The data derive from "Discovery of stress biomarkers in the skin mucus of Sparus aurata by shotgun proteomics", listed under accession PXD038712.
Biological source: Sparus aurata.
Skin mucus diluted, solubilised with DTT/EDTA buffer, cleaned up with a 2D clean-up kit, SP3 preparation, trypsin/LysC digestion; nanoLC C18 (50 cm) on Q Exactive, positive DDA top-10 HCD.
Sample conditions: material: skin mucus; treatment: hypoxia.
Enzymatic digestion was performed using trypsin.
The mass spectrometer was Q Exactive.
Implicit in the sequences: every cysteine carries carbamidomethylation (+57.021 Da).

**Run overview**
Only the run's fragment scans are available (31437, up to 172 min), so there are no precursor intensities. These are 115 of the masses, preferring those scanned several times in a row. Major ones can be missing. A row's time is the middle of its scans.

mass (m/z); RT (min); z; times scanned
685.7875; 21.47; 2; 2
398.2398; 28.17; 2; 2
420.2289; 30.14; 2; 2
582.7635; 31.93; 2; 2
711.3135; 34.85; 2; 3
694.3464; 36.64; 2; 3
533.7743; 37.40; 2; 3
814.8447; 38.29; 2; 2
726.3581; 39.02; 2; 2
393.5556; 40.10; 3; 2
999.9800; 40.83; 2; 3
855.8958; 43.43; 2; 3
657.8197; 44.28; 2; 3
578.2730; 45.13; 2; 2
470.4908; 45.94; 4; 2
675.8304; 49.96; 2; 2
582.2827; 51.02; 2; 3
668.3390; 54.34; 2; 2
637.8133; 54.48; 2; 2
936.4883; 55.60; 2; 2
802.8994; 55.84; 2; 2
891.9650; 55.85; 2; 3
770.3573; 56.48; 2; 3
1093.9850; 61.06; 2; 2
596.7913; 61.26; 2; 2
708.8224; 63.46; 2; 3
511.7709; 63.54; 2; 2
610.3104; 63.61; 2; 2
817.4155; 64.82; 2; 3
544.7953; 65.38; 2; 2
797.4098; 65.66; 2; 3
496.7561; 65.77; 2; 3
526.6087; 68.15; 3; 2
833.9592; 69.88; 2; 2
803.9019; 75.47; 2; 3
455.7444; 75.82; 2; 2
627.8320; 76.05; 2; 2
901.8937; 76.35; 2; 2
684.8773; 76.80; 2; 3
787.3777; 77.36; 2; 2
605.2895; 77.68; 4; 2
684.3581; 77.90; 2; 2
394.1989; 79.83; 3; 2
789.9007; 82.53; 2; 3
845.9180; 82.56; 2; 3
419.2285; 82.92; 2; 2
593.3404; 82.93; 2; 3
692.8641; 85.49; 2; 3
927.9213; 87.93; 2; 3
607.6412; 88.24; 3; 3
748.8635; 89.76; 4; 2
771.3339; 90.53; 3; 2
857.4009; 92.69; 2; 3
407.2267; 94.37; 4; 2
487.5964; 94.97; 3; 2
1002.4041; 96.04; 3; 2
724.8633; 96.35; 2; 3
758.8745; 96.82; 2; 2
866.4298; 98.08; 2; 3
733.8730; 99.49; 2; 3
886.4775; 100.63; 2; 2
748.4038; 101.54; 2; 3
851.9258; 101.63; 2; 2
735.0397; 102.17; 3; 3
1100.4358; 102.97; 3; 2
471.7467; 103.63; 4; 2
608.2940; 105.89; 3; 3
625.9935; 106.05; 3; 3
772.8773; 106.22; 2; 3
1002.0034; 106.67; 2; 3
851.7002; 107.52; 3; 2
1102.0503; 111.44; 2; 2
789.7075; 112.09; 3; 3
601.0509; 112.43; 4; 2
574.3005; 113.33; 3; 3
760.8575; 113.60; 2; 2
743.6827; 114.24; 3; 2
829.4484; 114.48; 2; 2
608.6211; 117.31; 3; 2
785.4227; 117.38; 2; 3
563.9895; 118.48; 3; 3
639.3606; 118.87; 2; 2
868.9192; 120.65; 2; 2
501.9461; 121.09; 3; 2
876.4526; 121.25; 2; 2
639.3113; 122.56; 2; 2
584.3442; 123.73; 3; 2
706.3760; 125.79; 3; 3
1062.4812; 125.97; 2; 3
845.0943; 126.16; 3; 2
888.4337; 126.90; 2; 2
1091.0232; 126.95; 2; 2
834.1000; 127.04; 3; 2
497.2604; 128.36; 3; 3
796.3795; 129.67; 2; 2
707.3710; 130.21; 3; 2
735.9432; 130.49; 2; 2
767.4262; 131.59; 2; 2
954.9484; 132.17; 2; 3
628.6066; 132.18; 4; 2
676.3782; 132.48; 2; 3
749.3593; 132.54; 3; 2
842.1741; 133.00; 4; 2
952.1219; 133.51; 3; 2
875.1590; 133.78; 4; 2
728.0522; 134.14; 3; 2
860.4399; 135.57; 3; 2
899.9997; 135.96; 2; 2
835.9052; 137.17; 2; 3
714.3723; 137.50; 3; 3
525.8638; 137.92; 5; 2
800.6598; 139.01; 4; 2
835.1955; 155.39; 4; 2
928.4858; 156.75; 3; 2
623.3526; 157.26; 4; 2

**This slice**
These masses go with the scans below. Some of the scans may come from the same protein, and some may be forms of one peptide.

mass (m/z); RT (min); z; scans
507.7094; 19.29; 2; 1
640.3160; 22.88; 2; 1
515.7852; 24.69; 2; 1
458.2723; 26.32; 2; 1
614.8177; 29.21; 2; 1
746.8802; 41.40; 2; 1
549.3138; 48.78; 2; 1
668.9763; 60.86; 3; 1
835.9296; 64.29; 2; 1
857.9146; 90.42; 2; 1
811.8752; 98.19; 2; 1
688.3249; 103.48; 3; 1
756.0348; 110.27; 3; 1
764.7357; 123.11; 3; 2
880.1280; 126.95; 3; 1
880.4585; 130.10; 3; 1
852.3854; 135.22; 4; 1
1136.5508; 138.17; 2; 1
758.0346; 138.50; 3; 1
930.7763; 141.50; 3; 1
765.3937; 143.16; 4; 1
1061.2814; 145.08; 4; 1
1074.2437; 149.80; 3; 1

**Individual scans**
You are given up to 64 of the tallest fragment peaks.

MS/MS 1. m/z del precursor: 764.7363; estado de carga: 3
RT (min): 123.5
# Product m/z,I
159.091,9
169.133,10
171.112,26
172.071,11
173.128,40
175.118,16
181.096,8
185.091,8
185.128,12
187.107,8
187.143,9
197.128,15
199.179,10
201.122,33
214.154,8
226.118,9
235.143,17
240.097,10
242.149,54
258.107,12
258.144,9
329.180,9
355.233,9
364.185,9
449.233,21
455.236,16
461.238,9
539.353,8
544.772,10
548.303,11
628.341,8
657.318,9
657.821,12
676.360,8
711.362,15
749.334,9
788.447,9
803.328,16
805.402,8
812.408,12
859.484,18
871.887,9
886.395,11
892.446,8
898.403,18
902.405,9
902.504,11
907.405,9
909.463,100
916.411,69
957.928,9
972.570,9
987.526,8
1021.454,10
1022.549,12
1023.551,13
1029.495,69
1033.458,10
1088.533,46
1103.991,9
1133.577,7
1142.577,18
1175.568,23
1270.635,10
Ion assignments: internal-IIQ (355.233), internal-TYV (364.185), y4+ (449.233), y8++ (455.236), internal-PTYV (461.238), y5+ (548.303), y6+ (711.362), b7+ (803.328), y7+ (812.408), b8-H2O+ (898.403), y8+ (909.463), b8+ (916.411), y9+ (1022.549), y9+ 13C (1023.551), b9+ (1029.495), y10-NH3+ (1133.577), b10+ (1142.577), b11+ (1270.635)
Rank 1: AQSHYDTLIIQLPTYVSTNK 99%

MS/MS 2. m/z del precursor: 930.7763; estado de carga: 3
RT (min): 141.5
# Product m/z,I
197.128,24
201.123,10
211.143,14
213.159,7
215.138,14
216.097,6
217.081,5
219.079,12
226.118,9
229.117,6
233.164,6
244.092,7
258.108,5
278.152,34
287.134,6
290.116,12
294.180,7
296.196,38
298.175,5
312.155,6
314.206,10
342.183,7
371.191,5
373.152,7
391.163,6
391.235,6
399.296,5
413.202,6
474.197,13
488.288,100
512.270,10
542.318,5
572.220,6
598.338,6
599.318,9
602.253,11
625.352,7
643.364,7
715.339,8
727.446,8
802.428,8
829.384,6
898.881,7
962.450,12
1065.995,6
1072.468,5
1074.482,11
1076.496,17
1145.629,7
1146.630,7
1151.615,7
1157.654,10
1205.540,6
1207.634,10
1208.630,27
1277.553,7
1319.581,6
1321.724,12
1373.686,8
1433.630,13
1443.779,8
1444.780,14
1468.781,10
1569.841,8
Ion assignments: b2-H2O+ (197.128), internal-TV (201.123), internal-PI (211.143), internal-VI (213.159), b2+ (215.138), internal-DQ-CO (216.097), internal-DT (217.081), internal-QP (226.118), internal-ID (229.117), internal-DQ (244.092), y2+ (278.152), b3-H2O+ (296.196), b3+ (314.206), internal-PIM (342.183), y3+ (391.235), internal-PGFGD (474.197), y4+ (488.288), b5+ (542.318), y5-NH3+ (599.318), internal-PGFGDQ (602.253), b6-H2O+ (625.352), b6+ (643.364), y6+ (802.428), y7+ (962.450), y18++ (1074.482), y8+ (1076.496), y9+ (1205.540), y10+ (1319.581), y11+ (1433.630)
Rank 1: LTVIDTPGFGDQINNENCWQPIMK 99%

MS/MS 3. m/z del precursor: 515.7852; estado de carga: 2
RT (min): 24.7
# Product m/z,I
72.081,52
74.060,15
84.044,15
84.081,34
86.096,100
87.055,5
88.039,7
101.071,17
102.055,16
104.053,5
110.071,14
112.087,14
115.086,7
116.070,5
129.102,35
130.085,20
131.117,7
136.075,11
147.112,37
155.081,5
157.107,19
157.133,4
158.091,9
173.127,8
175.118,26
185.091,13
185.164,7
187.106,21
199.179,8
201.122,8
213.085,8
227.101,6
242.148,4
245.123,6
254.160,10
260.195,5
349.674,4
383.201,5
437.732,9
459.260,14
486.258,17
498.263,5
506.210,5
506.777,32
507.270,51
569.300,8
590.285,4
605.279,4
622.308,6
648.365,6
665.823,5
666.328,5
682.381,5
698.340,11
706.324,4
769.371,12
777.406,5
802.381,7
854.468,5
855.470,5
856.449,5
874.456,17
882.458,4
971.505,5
Ion assignments: immonium V (72.081), immonium E-H2O (84.044), immonium L/I (86.096), immonium E (102.055), immonium R-NH3 (112.087), y1-H2O+ (157.107), y1-NH3+ (158.091), internal-SL-CO (173.127), y1+ (175.118), internal-VS (187.106), internal-SL (201.122), internal-PE (227.101), y2-NH3+ (245.123), b2+ (254.160), b3+ (383.201), y8++ (437.732), precursor-H2O++ (506.777), precursor-NH3++ (507.270), b5+ (569.300), y6+ (648.365), b6+ (682.381), y7+ (777.406), b8+ (856.449), y8+ (874.456)
Rank 1: RPEVSLSSR 99%

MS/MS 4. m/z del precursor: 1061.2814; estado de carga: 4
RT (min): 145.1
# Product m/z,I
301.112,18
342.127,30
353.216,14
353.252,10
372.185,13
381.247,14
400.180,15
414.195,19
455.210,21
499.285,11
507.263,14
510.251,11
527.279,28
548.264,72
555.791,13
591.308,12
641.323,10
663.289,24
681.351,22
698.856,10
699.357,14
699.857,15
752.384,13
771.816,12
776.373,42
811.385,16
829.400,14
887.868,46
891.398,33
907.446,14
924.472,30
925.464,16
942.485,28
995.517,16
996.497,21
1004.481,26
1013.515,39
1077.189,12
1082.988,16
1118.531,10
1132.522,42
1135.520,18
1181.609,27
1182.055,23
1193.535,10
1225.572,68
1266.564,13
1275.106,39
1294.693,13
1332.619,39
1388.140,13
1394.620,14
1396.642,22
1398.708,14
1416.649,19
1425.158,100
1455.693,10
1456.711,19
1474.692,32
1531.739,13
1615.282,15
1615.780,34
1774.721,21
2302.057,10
Ion assignments: internal-GQD (301.112), internal-IAPA (353.216), y3-H2O+ (372.185), internal-PALV (381.247), internal-VGQD (400.180), b4+ (414.195), a5+ (499.285), b5-NH3+ (510.251), b5+ (527.279), y5+ (548.264), b6+ (641.323), y6+ (663.289), y7+ (776.373), b8-H2O+ (811.385), b8+ (829.400), y8+ (891.398), b9-H2O+ (924.472), b9-NH3+ (925.464), b9+ (942.485), b10-H2O+ (995.517), b10-NH3+ (996.497), y9+ (1004.481), b10+ (1013.515), y29+++ (1077.189), y18++ (1082.988), y19++ (1132.522), y10+ (1135.520), b12+ (1181.609), y20++ (1182.055), y21++ (1225.572), y11+ (1266.564), y22++ (1275.106), b13+ (1294.693), y23++ (1332.619), y24-NH3++ (1388.140), y12+ (1394.620), y24++ (1396.642), y25-NH3++ (1416.649), y25++ (1425.158), y26++ (1474.692), y29++ (1615.282), y29++ 13C (1615.780)
Rank 1: AVENINSTIAPALVGQDVSVVEQERIDQMMLDLDGTENK 99%

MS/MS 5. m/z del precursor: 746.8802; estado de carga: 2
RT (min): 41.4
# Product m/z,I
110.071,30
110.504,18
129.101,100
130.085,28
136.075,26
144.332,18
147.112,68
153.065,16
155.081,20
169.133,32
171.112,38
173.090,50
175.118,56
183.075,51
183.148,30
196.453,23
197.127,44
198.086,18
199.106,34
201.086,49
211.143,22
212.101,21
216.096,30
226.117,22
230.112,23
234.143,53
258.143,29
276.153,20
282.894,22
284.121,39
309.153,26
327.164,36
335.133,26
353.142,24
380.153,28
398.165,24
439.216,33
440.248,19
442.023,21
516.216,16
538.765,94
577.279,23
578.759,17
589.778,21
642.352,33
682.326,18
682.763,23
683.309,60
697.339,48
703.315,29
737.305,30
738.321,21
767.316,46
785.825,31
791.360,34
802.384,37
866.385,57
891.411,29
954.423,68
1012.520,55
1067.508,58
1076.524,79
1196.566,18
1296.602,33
Ion assignments: immonium H (110.071), y1-H2O+ (129.101), y1-NH3+ (130.085), immonium Y (136.075), y1+ (147.112), a2+ (169.133), b2+ (197.127), y2-H2O+ (258.143), y2+ (276.153), internal-PTQ-H2O (309.153), internal-PTQ (327.164), y3+ (439.216), internal-PTQL (440.248), internal-YNTH (516.216), y9-NH3++ (589.778), y11++ (697.339), y6+ (791.360), y7+ (954.423), y8+ (1067.508), y10+ (1296.602)
Rank 1: VPTQLYNTHYEK 90%

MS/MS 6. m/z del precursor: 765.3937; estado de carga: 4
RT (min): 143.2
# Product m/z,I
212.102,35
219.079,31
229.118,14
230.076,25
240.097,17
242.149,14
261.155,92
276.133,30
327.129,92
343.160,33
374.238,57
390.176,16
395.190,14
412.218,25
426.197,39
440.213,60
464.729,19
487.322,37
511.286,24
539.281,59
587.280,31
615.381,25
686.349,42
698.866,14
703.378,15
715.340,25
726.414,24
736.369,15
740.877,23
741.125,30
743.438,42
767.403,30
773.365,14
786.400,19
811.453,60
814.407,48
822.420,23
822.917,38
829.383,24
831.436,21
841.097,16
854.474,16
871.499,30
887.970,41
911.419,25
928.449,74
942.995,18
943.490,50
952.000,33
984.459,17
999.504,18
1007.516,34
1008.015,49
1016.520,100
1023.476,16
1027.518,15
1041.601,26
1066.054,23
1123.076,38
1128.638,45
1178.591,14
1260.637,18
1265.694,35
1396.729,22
Ion assignments: internal-PN (212.102), internal-DI (229.118), internal-ND (230.076), internal-QL (242.149), y3+ (261.155), internal-FQ (276.133), internal-PND (327.129), internal-NDI (343.160), y4+ (374.238), internal-FQN (390.176), b4+ (426.197), internal-PNDI (440.213), y5+ (487.322), a5+ (511.286), b5+ (539.281), internal-PNDIF (587.280), y6+ (615.381), b6+ (686.349), y13++ (698.866), internal-PNDIFQ (715.340), y7-NH3+ (726.414), y7+ (743.438), y14++ (767.403), b7+ (814.407), y15-H2O++ (822.420), y15-H2O++ 13C (822.917), y8-NH3+ (854.474), y8+ (871.499), y16++ (887.970), b8-NH3+ (911.419), b8+ (928.449), y17-H2O++ (942.995), y17-NH3++ (943.490), y17++ (952.000), y18-H2O++ (1007.516), y18-NH3++ (1008.015), y18++ (1016.520), b9+ (1027.518), y10+ (1041.601), y19++ (1066.054), y20++ (1123.076), y11+ (1128.638), y21-NH3++ (1178.591), y22++ (1260.637), y12+ (1265.694), y13+ (1396.729)
Rank 1: VPNDIFQNVEQLQHMHSGLQQQLLGGK 99%

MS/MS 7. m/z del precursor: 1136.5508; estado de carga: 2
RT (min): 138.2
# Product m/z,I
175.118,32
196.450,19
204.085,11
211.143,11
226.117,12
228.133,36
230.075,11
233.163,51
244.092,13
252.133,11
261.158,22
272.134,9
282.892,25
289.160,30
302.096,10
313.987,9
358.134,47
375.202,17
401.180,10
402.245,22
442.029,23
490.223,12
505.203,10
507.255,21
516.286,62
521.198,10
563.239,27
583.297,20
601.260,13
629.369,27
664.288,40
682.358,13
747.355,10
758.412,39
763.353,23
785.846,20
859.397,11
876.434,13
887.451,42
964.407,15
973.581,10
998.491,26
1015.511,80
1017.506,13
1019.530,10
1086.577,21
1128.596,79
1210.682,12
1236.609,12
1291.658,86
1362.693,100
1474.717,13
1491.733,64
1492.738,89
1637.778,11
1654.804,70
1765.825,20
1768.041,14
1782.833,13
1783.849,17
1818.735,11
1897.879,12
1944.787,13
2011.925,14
Ion assignments: y1+ (175.118), internal-IN (228.133), internal-ND (230.075), a2+ (233.163), internal-DQ (244.092), b2+ (261.158), y2-NH3+ (272.134), y2+ (289.160), internal-NDQ (358.134), b3+ (375.202), y3+ (402.245), b4+ (490.223), y4+ (516.286), internal-NDQY (521.198), b5-NH3+ (601.260), y5+ (629.369), y6+ (758.412), y7+ (887.451), b8-NH3+ (964.407), y8-NH3+ (998.491), y8+ (1015.511), y9+ (1128.596), y10+ (1291.658), y11+ (1362.693), y12-NH3+ (1474.717), y12+ (1491.733), y12+ 13C (1492.738), y13-NH3+ (1637.778), y13+ (1654.804), y14-NH3+ (1765.825), y15+ (1897.879), y16+ (2011.925)
Rank 1: FINDQYEAYLQEEININR 99%

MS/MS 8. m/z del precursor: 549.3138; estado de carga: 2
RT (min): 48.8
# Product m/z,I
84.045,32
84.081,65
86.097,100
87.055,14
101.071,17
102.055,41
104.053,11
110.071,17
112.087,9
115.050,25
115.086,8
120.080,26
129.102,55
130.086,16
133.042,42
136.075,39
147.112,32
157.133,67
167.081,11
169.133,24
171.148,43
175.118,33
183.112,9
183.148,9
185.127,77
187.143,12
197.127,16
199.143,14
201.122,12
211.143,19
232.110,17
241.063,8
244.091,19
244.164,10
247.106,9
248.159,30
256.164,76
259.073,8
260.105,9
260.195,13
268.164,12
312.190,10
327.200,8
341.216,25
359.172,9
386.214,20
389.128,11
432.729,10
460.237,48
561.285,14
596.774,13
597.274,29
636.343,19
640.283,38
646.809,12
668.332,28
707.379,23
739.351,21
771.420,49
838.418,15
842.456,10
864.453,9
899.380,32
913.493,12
Ion assignments: immonium K-NH3 (84.081), immonium L/I (86.097), y1-H2O+ (129.102), y1-NH3+ (130.086), y1+ (147.112), a2+ (157.133), b2+ (185.127), y2+ (248.159), b3+ (256.164), internal-PLT (312.190), b4+ (327.200), y7++ (386.214), y4+ (460.237), y5+ (561.285), y7+ (771.420), y8+ (842.456), y9+ (913.493)
Rank 1: ALAAPLTPDTK 99%
Another precursor seems to contribute: VVCVGMNYR, charge 2, m/z 549.26; its peaks: y1+ (175.118), b2+ (199.143), b3+ (359.172), y5+ (640.283), y6+ (739.351), y7+ (899.380)

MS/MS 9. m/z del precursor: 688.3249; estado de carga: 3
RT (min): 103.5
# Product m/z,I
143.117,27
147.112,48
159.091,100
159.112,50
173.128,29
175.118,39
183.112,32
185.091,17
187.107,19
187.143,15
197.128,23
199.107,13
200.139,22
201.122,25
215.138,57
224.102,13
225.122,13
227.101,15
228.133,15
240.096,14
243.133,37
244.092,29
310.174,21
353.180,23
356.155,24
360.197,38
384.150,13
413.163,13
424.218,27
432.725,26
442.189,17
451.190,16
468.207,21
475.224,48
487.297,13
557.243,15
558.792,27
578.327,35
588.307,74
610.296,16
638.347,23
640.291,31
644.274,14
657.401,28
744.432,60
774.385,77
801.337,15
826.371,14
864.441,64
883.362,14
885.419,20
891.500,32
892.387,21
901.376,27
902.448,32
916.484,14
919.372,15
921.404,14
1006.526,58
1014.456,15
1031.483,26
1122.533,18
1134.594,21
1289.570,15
Ion assignments: immonium W (159.091), y1+ (175.118), y3+ (360.197), b8-H2O++ (451.190), y4+ (475.224), b4+ (557.243), y5+ (588.307), b5+ (644.274), y6+ (774.385), y7-NH3+ (885.419), b8-H2O+ (901.376), y7+ (902.448), b9-H2O+ (1014.456), y8+ (1031.483), b11+ (1289.570)
Rank 1: HYQQSSTSLEQWIDNAR 99%

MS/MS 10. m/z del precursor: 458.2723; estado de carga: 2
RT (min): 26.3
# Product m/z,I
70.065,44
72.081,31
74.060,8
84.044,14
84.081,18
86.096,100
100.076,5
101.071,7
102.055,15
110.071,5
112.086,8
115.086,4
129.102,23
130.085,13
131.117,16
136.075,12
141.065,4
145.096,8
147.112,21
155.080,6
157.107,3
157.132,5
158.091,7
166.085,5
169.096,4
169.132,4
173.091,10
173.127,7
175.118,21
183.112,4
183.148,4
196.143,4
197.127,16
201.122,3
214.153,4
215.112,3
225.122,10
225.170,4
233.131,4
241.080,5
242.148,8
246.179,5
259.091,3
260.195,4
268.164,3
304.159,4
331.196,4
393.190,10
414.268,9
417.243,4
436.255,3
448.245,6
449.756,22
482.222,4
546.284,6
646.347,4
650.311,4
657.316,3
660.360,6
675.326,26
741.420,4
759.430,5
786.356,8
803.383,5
Ion assignments: immonium T (74.060), immonium E-H2O (84.044), immonium L/I (86.096), immonium E (102.055), immonium R-NH3 (112.086), y1-H2O+ (157.107), y1-NH3+ (158.091), y1+ (175.118), y2-NH3+ (215.112), precursor-NH3++ (449.756), y6+ (646.347), b7+ (741.420), y7+ (759.430)
Rank 1: RIELTAGR 60%

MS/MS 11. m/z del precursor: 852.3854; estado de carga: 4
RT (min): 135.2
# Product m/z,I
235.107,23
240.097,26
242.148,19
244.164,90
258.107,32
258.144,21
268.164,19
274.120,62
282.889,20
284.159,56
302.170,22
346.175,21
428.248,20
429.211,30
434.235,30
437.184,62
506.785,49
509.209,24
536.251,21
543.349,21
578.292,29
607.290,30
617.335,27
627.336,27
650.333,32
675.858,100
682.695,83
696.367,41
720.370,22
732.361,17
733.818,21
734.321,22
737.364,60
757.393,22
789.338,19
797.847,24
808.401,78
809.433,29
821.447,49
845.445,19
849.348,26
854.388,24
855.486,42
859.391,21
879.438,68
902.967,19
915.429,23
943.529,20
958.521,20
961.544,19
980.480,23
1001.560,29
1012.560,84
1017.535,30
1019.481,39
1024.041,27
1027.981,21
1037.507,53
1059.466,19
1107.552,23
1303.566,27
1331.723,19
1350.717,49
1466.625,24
Ion assignments: y4+ (434.235), b5+ (509.209), y12++ (733.818), b7+ (734.321), y7+ (757.393), y13-NH3++ (789.338), y13++ (797.847), b8+ (849.348), y14++ (854.388), y11+ (1303.566), y12+ (1466.625)
Rank 1: AAHDNPQDFTSWTDLLQYCEQESHVTASR 90%

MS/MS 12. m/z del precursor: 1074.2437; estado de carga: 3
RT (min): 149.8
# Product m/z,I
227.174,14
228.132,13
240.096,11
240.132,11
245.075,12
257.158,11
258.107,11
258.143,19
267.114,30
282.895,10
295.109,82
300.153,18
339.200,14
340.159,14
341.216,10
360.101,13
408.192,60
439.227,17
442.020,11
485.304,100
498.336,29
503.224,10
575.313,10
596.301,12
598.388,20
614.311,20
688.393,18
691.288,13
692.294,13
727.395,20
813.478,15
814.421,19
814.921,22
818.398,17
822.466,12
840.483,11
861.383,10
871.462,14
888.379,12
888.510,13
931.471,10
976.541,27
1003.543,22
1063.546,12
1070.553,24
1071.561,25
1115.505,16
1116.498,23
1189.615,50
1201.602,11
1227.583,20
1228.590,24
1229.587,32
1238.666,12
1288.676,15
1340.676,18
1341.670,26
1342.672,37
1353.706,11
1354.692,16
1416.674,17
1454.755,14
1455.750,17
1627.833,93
Ion assignments: y2-H2O+ (257.158), y2-NH3+ (258.143), b3+ (300.153), internal-QLP (339.200), y4+ (485.304), b6-H2O+ (596.301), y5+ (598.388), b6+ (614.311), b7+ (727.395), y7+ (813.478), b8-H2O+ (822.466), b8+ (840.483), y8+ (976.541), y10+ (1238.666), y11+ (1353.706)
Rank 1: AIDQSVLLLQSEQELTVDYVYSQLPLQK 90%

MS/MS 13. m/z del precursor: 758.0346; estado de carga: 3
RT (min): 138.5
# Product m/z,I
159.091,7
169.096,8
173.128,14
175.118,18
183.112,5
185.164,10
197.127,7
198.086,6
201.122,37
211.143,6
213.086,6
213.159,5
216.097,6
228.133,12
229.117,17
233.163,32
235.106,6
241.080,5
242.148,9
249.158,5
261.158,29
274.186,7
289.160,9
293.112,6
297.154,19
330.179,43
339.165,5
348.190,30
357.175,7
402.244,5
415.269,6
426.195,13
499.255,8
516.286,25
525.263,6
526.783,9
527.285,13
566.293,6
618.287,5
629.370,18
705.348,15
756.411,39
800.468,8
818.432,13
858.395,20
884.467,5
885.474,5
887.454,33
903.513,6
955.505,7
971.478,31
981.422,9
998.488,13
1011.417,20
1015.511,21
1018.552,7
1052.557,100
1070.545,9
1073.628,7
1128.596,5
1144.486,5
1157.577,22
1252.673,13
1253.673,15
Same neutral mass as scan 7, at another charge and at about the same time. Recurring here: that scan's y1+, y2+, y3+, y4+, y5+, y7+, y8+ and y9+.
Ion assignments: y1+ (175.118), a2+ (233.163), b2+ (261.158), y2+ (289.160), internal-EIN-H2O (339.165), internal-AYL (348.190), internal-EIN (357.175), y3+ (402.244), y4-NH3+ (499.255), y4+ (516.286), b5+ (618.287), y5+ (629.370), y7+ (887.454), b8+ (981.422), y8-NH3+ (998.488), y8+ (1015.511), y9+ (1128.596), b9+ (1144.486)
Rank 1: FINDQYEAYLQEEININR 99%

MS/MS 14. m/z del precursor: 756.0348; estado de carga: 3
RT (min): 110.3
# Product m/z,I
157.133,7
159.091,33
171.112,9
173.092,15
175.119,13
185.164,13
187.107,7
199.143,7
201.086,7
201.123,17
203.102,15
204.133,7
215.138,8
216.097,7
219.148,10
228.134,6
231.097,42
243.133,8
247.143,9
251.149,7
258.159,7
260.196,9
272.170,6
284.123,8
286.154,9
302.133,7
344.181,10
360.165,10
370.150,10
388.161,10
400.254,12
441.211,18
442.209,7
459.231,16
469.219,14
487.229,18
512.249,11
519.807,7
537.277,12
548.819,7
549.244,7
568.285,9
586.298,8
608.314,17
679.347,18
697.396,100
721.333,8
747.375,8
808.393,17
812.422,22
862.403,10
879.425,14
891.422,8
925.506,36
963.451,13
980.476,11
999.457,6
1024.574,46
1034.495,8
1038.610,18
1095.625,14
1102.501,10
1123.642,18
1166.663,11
Ion assignments: b2+ (171.112), y1+ (175.119), y5+ (537.277), y6+ (608.314), y7+ (679.347), y8+ (808.393), y9-NH3+ (862.403), y9+ (879.425), y10-NH3+ (963.451), y10+ (980.476), y11-NH3+ (1034.495), b10+ (1102.501)
Rank 1: GIVDTEDRDTLATAEAASAGFR 90%
Another precursor seems to contribute: GGSWVVIDPTINPR, charge 2, m/z 755.90; its peaks: y2+ (272.170), b4+ (388.161), b5+ (487.229), b6+ (586.298), y6+ (697.396), y7+ (812.422), y8+ (925.506), y9+ (1024.574), y10+ (1123.642)

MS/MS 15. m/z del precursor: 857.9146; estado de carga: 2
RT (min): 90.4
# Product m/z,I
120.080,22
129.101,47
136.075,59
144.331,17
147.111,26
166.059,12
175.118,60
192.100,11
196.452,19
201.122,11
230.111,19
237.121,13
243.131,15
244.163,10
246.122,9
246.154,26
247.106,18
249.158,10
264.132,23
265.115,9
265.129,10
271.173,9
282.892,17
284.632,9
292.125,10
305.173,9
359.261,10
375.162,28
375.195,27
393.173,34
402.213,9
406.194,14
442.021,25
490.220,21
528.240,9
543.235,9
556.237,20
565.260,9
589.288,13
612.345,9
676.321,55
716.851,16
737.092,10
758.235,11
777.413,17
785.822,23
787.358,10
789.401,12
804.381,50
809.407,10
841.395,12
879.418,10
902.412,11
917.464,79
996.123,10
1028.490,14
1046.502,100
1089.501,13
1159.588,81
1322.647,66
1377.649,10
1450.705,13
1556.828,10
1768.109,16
Ion assignments: immonium Y (136.075), y1+ (175.118), internal-TQ (230.111), a2+ (237.121), internal-LE (243.131), y2+ (246.154), b2-H2O+ (247.106), internal-QY-CO (264.132), b2+ (265.115), internal-QY (292.125), b3-H2O+ (375.162), y3+ (375.195), b3+ (393.173), internal-YLE (406.194), y4+ (490.220), a4+ (528.240), b4+ (556.237), y5+ (589.288), y6+ (676.321), y12-H2O++ (716.851), y7-NH3+ (787.358), y7+ (804.381), y8+ (917.464), y9-H2O+ (1028.490), y9+ (1046.502), y10+ (1159.588), y11+ (1322.647), y12+ (1450.705)
Rank 1: YTQYLELQSVDEAR 99%

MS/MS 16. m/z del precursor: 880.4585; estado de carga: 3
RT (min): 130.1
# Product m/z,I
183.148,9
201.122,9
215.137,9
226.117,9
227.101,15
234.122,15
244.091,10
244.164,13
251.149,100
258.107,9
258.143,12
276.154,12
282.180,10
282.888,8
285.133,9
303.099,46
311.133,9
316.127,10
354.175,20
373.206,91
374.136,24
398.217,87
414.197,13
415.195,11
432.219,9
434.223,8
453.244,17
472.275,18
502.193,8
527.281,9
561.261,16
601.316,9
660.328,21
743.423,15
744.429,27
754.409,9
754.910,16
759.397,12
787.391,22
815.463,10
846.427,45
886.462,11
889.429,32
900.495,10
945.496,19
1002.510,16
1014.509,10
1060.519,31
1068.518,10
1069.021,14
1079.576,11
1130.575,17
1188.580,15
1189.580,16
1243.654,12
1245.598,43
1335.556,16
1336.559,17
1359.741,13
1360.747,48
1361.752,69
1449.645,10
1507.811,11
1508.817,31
Ion assignments: b4+ (414.197), y3-NH3+ (415.195), y3+ (432.219), b5+ (527.281), y4+ (561.261), y5+ (660.328), y6+ (759.397), y7+ (846.427), y8+ (945.496), b10+ (1014.509), y9+ (1060.519), y10+ (1188.580), y10+ 13C (1189.580), y11+ (1245.598)
Rank 1: AVENIN(deam)STIAPALVGQDVSVVEQER 85% or AVENINSTIAPALVGQDVSVVEQER at M+1 5%

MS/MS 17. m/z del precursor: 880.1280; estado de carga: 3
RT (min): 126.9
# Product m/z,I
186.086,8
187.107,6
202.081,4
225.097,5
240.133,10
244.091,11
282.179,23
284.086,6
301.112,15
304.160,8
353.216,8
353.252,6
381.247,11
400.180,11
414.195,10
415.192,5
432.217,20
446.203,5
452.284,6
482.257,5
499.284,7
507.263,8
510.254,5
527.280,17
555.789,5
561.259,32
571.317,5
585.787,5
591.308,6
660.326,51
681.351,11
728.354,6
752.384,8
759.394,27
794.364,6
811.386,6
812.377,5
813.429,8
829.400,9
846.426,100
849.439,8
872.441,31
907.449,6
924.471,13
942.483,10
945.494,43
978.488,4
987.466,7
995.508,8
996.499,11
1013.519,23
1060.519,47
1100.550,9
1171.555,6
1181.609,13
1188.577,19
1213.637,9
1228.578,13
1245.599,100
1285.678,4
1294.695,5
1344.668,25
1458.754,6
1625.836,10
Compared with scan 16, the neutral mass is about 0.99 Da lighter. The peaks in common include that scan's y4+, y5+, y6+, y7+, y8+, y9+, y10+ and y11+. Shifted by that mass: that scan's b10+ to 1013.519.
Ion assignments: internal-GQ (186.086), internal-VS (187.107), internal-NS (202.081), internal-APA (240.133), internal-EN (244.091), internal-IAP (282.179), internal-GQD (301.112), y2+ (304.160), internal-IAPA (353.216), internal-PALV (381.247), internal-VGQD (400.180), b4+ (414.195), y3-NH3+ (415.192), y3+ (432.217), a5+ (499.284), b5-NH3+ (510.254), b5+ (527.280), y4+ (561.259), y10-H2O++ (585.787), y5+ (660.326), b7+ (728.354), y6+ (759.394), b8-H2O+ (811.386), b8-NH3+ (812.377), y15++ (813.429), b8+ (829.400), y7+ (846.426), b9-H2O+ (924.471), b9+ (942.483), y8+ (945.494), b10-H2O+ (995.508), b10-NH3+ (996.499), b10+ (1013.519), y9+ (1060.519), y10-NH3+ (1171.555), b12+ (1181.609), y10+ (1188.577), y11-NH3+ (1228.578), y11+ (1245.599), b13+ (1294.695), y12+ (1344.668), y15+ (1625.836)
Rank 1: AVENINSTIAPALVGQDVSVVEQER 99%

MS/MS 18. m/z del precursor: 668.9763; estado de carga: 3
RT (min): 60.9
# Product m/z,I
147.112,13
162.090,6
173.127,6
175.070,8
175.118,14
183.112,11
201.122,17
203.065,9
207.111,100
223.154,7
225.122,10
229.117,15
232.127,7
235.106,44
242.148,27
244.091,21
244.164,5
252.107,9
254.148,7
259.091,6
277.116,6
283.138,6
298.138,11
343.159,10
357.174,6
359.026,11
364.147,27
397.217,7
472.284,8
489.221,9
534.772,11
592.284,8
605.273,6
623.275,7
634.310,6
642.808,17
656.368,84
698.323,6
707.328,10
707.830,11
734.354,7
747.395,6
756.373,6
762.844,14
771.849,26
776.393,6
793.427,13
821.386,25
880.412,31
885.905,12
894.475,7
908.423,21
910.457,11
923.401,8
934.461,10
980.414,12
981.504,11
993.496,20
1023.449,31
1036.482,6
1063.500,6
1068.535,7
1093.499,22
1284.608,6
Ion assignments: internal-LS-CO (173.127), internal-SS (175.070), y1+ (175.118), internal-LS-H2O (183.112), internal-LS (201.122), internal-DS (203.065), a2+ (207.111), internal-EV (229.117), b2+ (235.106), internal-EE (259.091), internal-FE (277.116), b3+ (364.147), y7++ (397.217), y4+ (472.284), y10++ (534.772), y11++ (592.284), y12++ (642.808), y6+ (656.368), y13-H2O++ (698.323), y13++ (707.328), y13++ 13C (707.830), y14-H2O++ (762.844), y14++ (771.849), y7-NH3+ (776.393), y7+ (793.427), y15++ (821.386), y16++ (885.905), y8+ (894.475), y9+ (981.504), y10+ (1068.535), y12+ (1284.608)
Rank 1: SFEVEETDSSTHPSPLSR 99%

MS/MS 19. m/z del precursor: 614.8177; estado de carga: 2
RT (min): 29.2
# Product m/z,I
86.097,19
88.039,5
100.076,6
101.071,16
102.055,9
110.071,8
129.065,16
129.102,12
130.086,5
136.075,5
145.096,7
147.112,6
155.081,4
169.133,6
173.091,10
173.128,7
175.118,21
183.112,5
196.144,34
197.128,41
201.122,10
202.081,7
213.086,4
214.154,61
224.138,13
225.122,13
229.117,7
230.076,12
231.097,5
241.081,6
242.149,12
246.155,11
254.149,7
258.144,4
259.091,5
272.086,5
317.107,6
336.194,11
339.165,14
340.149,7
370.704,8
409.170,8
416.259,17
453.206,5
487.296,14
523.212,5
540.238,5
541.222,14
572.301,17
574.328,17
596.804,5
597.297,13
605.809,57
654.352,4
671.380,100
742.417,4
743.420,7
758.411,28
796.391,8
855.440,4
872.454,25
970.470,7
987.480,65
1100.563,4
Ion assignments: immonium L/I (86.097), immonium D (88.039), a1+ (101.071), internal-AG (129.065), y1+ (175.118), internal-ID-CO (201.122), internal-NS (202.081), a2+ (214.154), b2-H2O+ (224.138), b2-NH3+ (225.122), internal-ID (229.117), internal-DN (230.076), b2+ (242.149), y2+ (246.155), internal-DNS (317.107), y7++ (336.194), b3-H2O+ (339.165), b3-NH3+ (340.149), y8-H2O++ (370.704), y4+ (416.259), b4-H2O+ (453.206), y5+ (487.296), b5-H2O+ (540.238), b5-NH3+ (541.222), y6+ (574.328), precursor-H2O++ (605.809), y7-NH3+ (654.352), y7+ (671.380), y8+ (758.411), y9+ (872.454), y10+ (987.480), y11+ (1100.563)
Rank 1: QIDNSPSAGIAR 99%

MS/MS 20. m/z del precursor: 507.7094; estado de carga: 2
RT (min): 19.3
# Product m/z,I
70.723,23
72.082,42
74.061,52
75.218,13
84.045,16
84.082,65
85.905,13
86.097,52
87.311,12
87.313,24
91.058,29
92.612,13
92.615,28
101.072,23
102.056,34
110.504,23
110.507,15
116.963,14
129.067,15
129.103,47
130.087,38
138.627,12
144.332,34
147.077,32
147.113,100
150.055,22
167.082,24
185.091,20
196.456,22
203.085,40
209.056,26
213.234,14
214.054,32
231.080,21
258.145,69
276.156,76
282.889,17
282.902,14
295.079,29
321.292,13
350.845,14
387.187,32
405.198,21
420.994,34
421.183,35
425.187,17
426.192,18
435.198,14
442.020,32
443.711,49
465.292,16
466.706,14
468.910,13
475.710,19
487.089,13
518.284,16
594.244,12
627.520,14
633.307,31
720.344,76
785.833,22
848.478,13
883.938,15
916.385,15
Ion assignments: immonium E-H2O (84.045), immonium K-NH3 (84.082), immonium L/I (86.097), immonium E (102.056), y1-H2O+ (129.103), y1-NH3+ (130.087), y1+ (147.113), b2-CH4SO+ (231.080), y2-H2O+ (258.145), y2+ (276.156), b2+ (295.079), y3-H2O+ (387.187), y3+ (405.198), y7-H2O++ (425.187), precursor-CH4SO++ (475.710), y4+ (518.284), y5+ (633.307), y6+ (720.344)
Rank 1: M(ox)M(ox)SDLEEK 99%

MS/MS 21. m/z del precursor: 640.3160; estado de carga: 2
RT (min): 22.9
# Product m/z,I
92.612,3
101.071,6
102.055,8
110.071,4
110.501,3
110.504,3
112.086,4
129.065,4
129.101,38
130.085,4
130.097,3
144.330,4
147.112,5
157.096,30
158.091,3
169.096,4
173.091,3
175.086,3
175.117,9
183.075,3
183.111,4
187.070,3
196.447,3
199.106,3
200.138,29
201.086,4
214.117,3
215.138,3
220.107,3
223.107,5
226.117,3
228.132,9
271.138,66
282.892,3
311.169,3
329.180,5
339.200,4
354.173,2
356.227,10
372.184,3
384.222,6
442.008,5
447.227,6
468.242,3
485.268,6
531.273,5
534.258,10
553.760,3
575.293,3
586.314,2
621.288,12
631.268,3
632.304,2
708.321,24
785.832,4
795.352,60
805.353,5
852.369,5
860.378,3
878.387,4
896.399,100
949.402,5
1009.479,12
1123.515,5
Ion assignments: internal-GA-CO (101.071), immonium R-NH3 (112.086), internal-GA (129.065), a2+ (129.101), b2+ (157.096), y1-NH3+ (158.091), y1+ (175.117), internal-NI-CO (200.138), internal-VN (214.117), internal-IT (215.138), internal-NI (228.132), b3+ (271.138), internal-NIT-H2O (311.169), internal-NIT (329.180), a4+ (356.227), b4+ (384.222), y5+ (447.227), b5-NH3+ (468.242), b5+ (485.268), y6+ (534.258), y7+ (621.288), y8+ (708.321), y9+ (795.352), y10-H2O+ (878.387), y10+ (896.399), y11+ (1009.479), y12+ (1123.515)
Rank 1: GVNITSSSSGSGAR 99%

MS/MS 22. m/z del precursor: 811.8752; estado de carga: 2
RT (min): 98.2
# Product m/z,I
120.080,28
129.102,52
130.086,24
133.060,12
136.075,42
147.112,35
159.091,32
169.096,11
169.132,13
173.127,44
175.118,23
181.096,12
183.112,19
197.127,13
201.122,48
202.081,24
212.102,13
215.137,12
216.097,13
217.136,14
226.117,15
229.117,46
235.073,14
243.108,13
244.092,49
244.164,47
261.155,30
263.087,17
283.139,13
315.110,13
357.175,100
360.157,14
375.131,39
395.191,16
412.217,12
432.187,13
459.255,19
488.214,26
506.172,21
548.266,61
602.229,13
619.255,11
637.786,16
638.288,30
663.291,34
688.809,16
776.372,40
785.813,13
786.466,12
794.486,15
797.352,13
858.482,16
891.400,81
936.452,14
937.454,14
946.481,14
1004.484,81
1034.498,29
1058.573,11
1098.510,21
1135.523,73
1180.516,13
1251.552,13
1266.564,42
Compared with scan 4, the neutral mass is about 2619.36 Da lighter. The peaks in common include scan 4's y5+, y6+, y7+, y8+, y9+, y10+ and y11+.
Ion assignments: y1-H2O+ (129.102), y1-NH3+ (130.086), y1+ (147.112), a2+ (201.122), internal-DQ-CO (216.097), b2+ (229.117), internal-DQ (244.092), y2+ (261.155), internal-MM (263.087), b3+ (357.175), internal-MLD (360.157), internal-DQM (375.131), b4+ (488.214), internal-DQMM (506.172), y5+ (548.266), b5-NH3+ (602.229), b5+ (619.255), y6+ (663.291), y12-H2O++ (688.809), y7+ (776.372), y8+ (891.400), y9+ (1004.484), y10+ (1135.523), y11+ (1266.564)
Rank 1: IDQMMLDLDGTENK 99%

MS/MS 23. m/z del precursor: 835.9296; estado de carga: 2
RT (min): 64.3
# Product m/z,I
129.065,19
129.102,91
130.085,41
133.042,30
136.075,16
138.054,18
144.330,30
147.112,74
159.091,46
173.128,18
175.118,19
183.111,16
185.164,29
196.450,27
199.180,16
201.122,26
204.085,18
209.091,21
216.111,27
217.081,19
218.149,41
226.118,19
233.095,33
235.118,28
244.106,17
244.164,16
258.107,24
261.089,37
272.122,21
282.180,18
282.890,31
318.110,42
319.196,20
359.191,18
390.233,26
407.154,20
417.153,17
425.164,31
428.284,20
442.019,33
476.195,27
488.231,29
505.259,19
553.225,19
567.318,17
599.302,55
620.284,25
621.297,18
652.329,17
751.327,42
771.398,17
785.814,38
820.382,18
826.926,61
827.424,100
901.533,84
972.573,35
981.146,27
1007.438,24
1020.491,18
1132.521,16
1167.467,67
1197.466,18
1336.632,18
Ion assignments: y1-H2O+ (129.102), y1-NH3+ (130.085), y1+ (147.112), y2-NH3+ (201.122), b2-NH3+ (209.091), y2+ (218.149), b2+ (226.118), y3+ (319.196), y4+ (390.233), b4-NH3+ (425.164), b5-NH3+ (553.225), precursor-H2O++ (826.926), precursor-NH3++ (827.424), y9+ (901.533), y10+ (972.573)
Rank 1: QPDTQEAPSITLATAK 90%

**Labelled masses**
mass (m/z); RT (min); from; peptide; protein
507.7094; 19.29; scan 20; M(ox)M(ox)SDLEEK; DSP
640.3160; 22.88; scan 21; GVNITSSSSGSGAR; matr3l1.2
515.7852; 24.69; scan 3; RPEVSLSSR; SEPTIN9
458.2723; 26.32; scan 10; RIELTAGR (uncertain); SEPTIN9, if the peptide is right
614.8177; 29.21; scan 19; QIDNSPSAGIAR; SEPTIN9
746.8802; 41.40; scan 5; VPTQLYNTHYEK; si:ch211-114c17.1
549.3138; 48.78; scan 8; ALAAPLTPDTK; si:ch211-114c17.1
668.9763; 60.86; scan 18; SFEVEETDSSTHPSPLSR; SEPTIN9
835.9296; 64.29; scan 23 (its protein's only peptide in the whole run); QPDTQEAPSITLATAK; pnn (rests on one peptide)
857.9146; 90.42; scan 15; YTQYLELQSVDEAR; si:ch211-114c17.1
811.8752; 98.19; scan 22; IDQMMLDLDGTENK; eno1b
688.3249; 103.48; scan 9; HYQQSSTSLEQWIDNAR; DSP
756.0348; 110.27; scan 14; GIVDTEDRDTLATAEAASAGFR; DSP
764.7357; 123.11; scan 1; AQSHYDTLIIQLPTYVSTNK; DSP
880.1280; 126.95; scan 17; AVENINSTIAPALVGQDVSVVEQER; eno1b
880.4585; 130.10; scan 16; AVENIN(deam)STIAPALVGQDVSVVEQER; eno1b
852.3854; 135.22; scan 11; AAHDNPQDFTSWTDLLQYCEQESHVTASR; si:ch211-114c17.1
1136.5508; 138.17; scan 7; FINDQYEAYLQEEININR; SEPTIN9
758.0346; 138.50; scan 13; FINDQYEAYLQEEININR; SEPTIN9
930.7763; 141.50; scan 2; LTVIDTPGFGDQINNENCWQPIMK; SEPTIN9
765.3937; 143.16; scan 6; VPNDIFQNVEQLQHMHSGLQQQLLGGK; DSP
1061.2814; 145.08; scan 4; AVENINSTIAPALVGQDVSVVEQERIDQMMLDLDGTENK; eno1b
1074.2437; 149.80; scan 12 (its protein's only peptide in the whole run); AIDQSVLLLQSEQELTVDYVYSQLPLQK; Alpha-2-macroglobulin-like (A0A671ULM8) (rests on one peptide)

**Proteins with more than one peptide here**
- Scans 1, 6, 9, 14 and 20: 5 peptides of Desmoplakin (DSP, A0A671Y523). These scans cover residues 141-167, 316-323, 616-635, 898-914 and 1921-1942 of its 2715 residues.
- Scans 2, 3, 7, 13, 18 and 19: 5 peptides of Septin 9a (SEPTIN9, A0A671XAH9). These scans cover residues 47-64, 141-152, 157-165 and 418-459 of its 648 residues. Scan 10 may belong here too.
- Scans 4, 16, 17 and 22: 3 peptides of phosphopyruvate hydratase (eno1b, A0A671XLL4). These scans cover residues 72-110 of its 441 residues.
- Scans 5, 8, 11 and 15: 4 peptides of Pre-mRNA-processing factor 39-like (si:ch211-114c17.1, A0A671WGI9). These scans cover residues 105-133, 253-264, 451-464 and 615-625 of its 750 residues.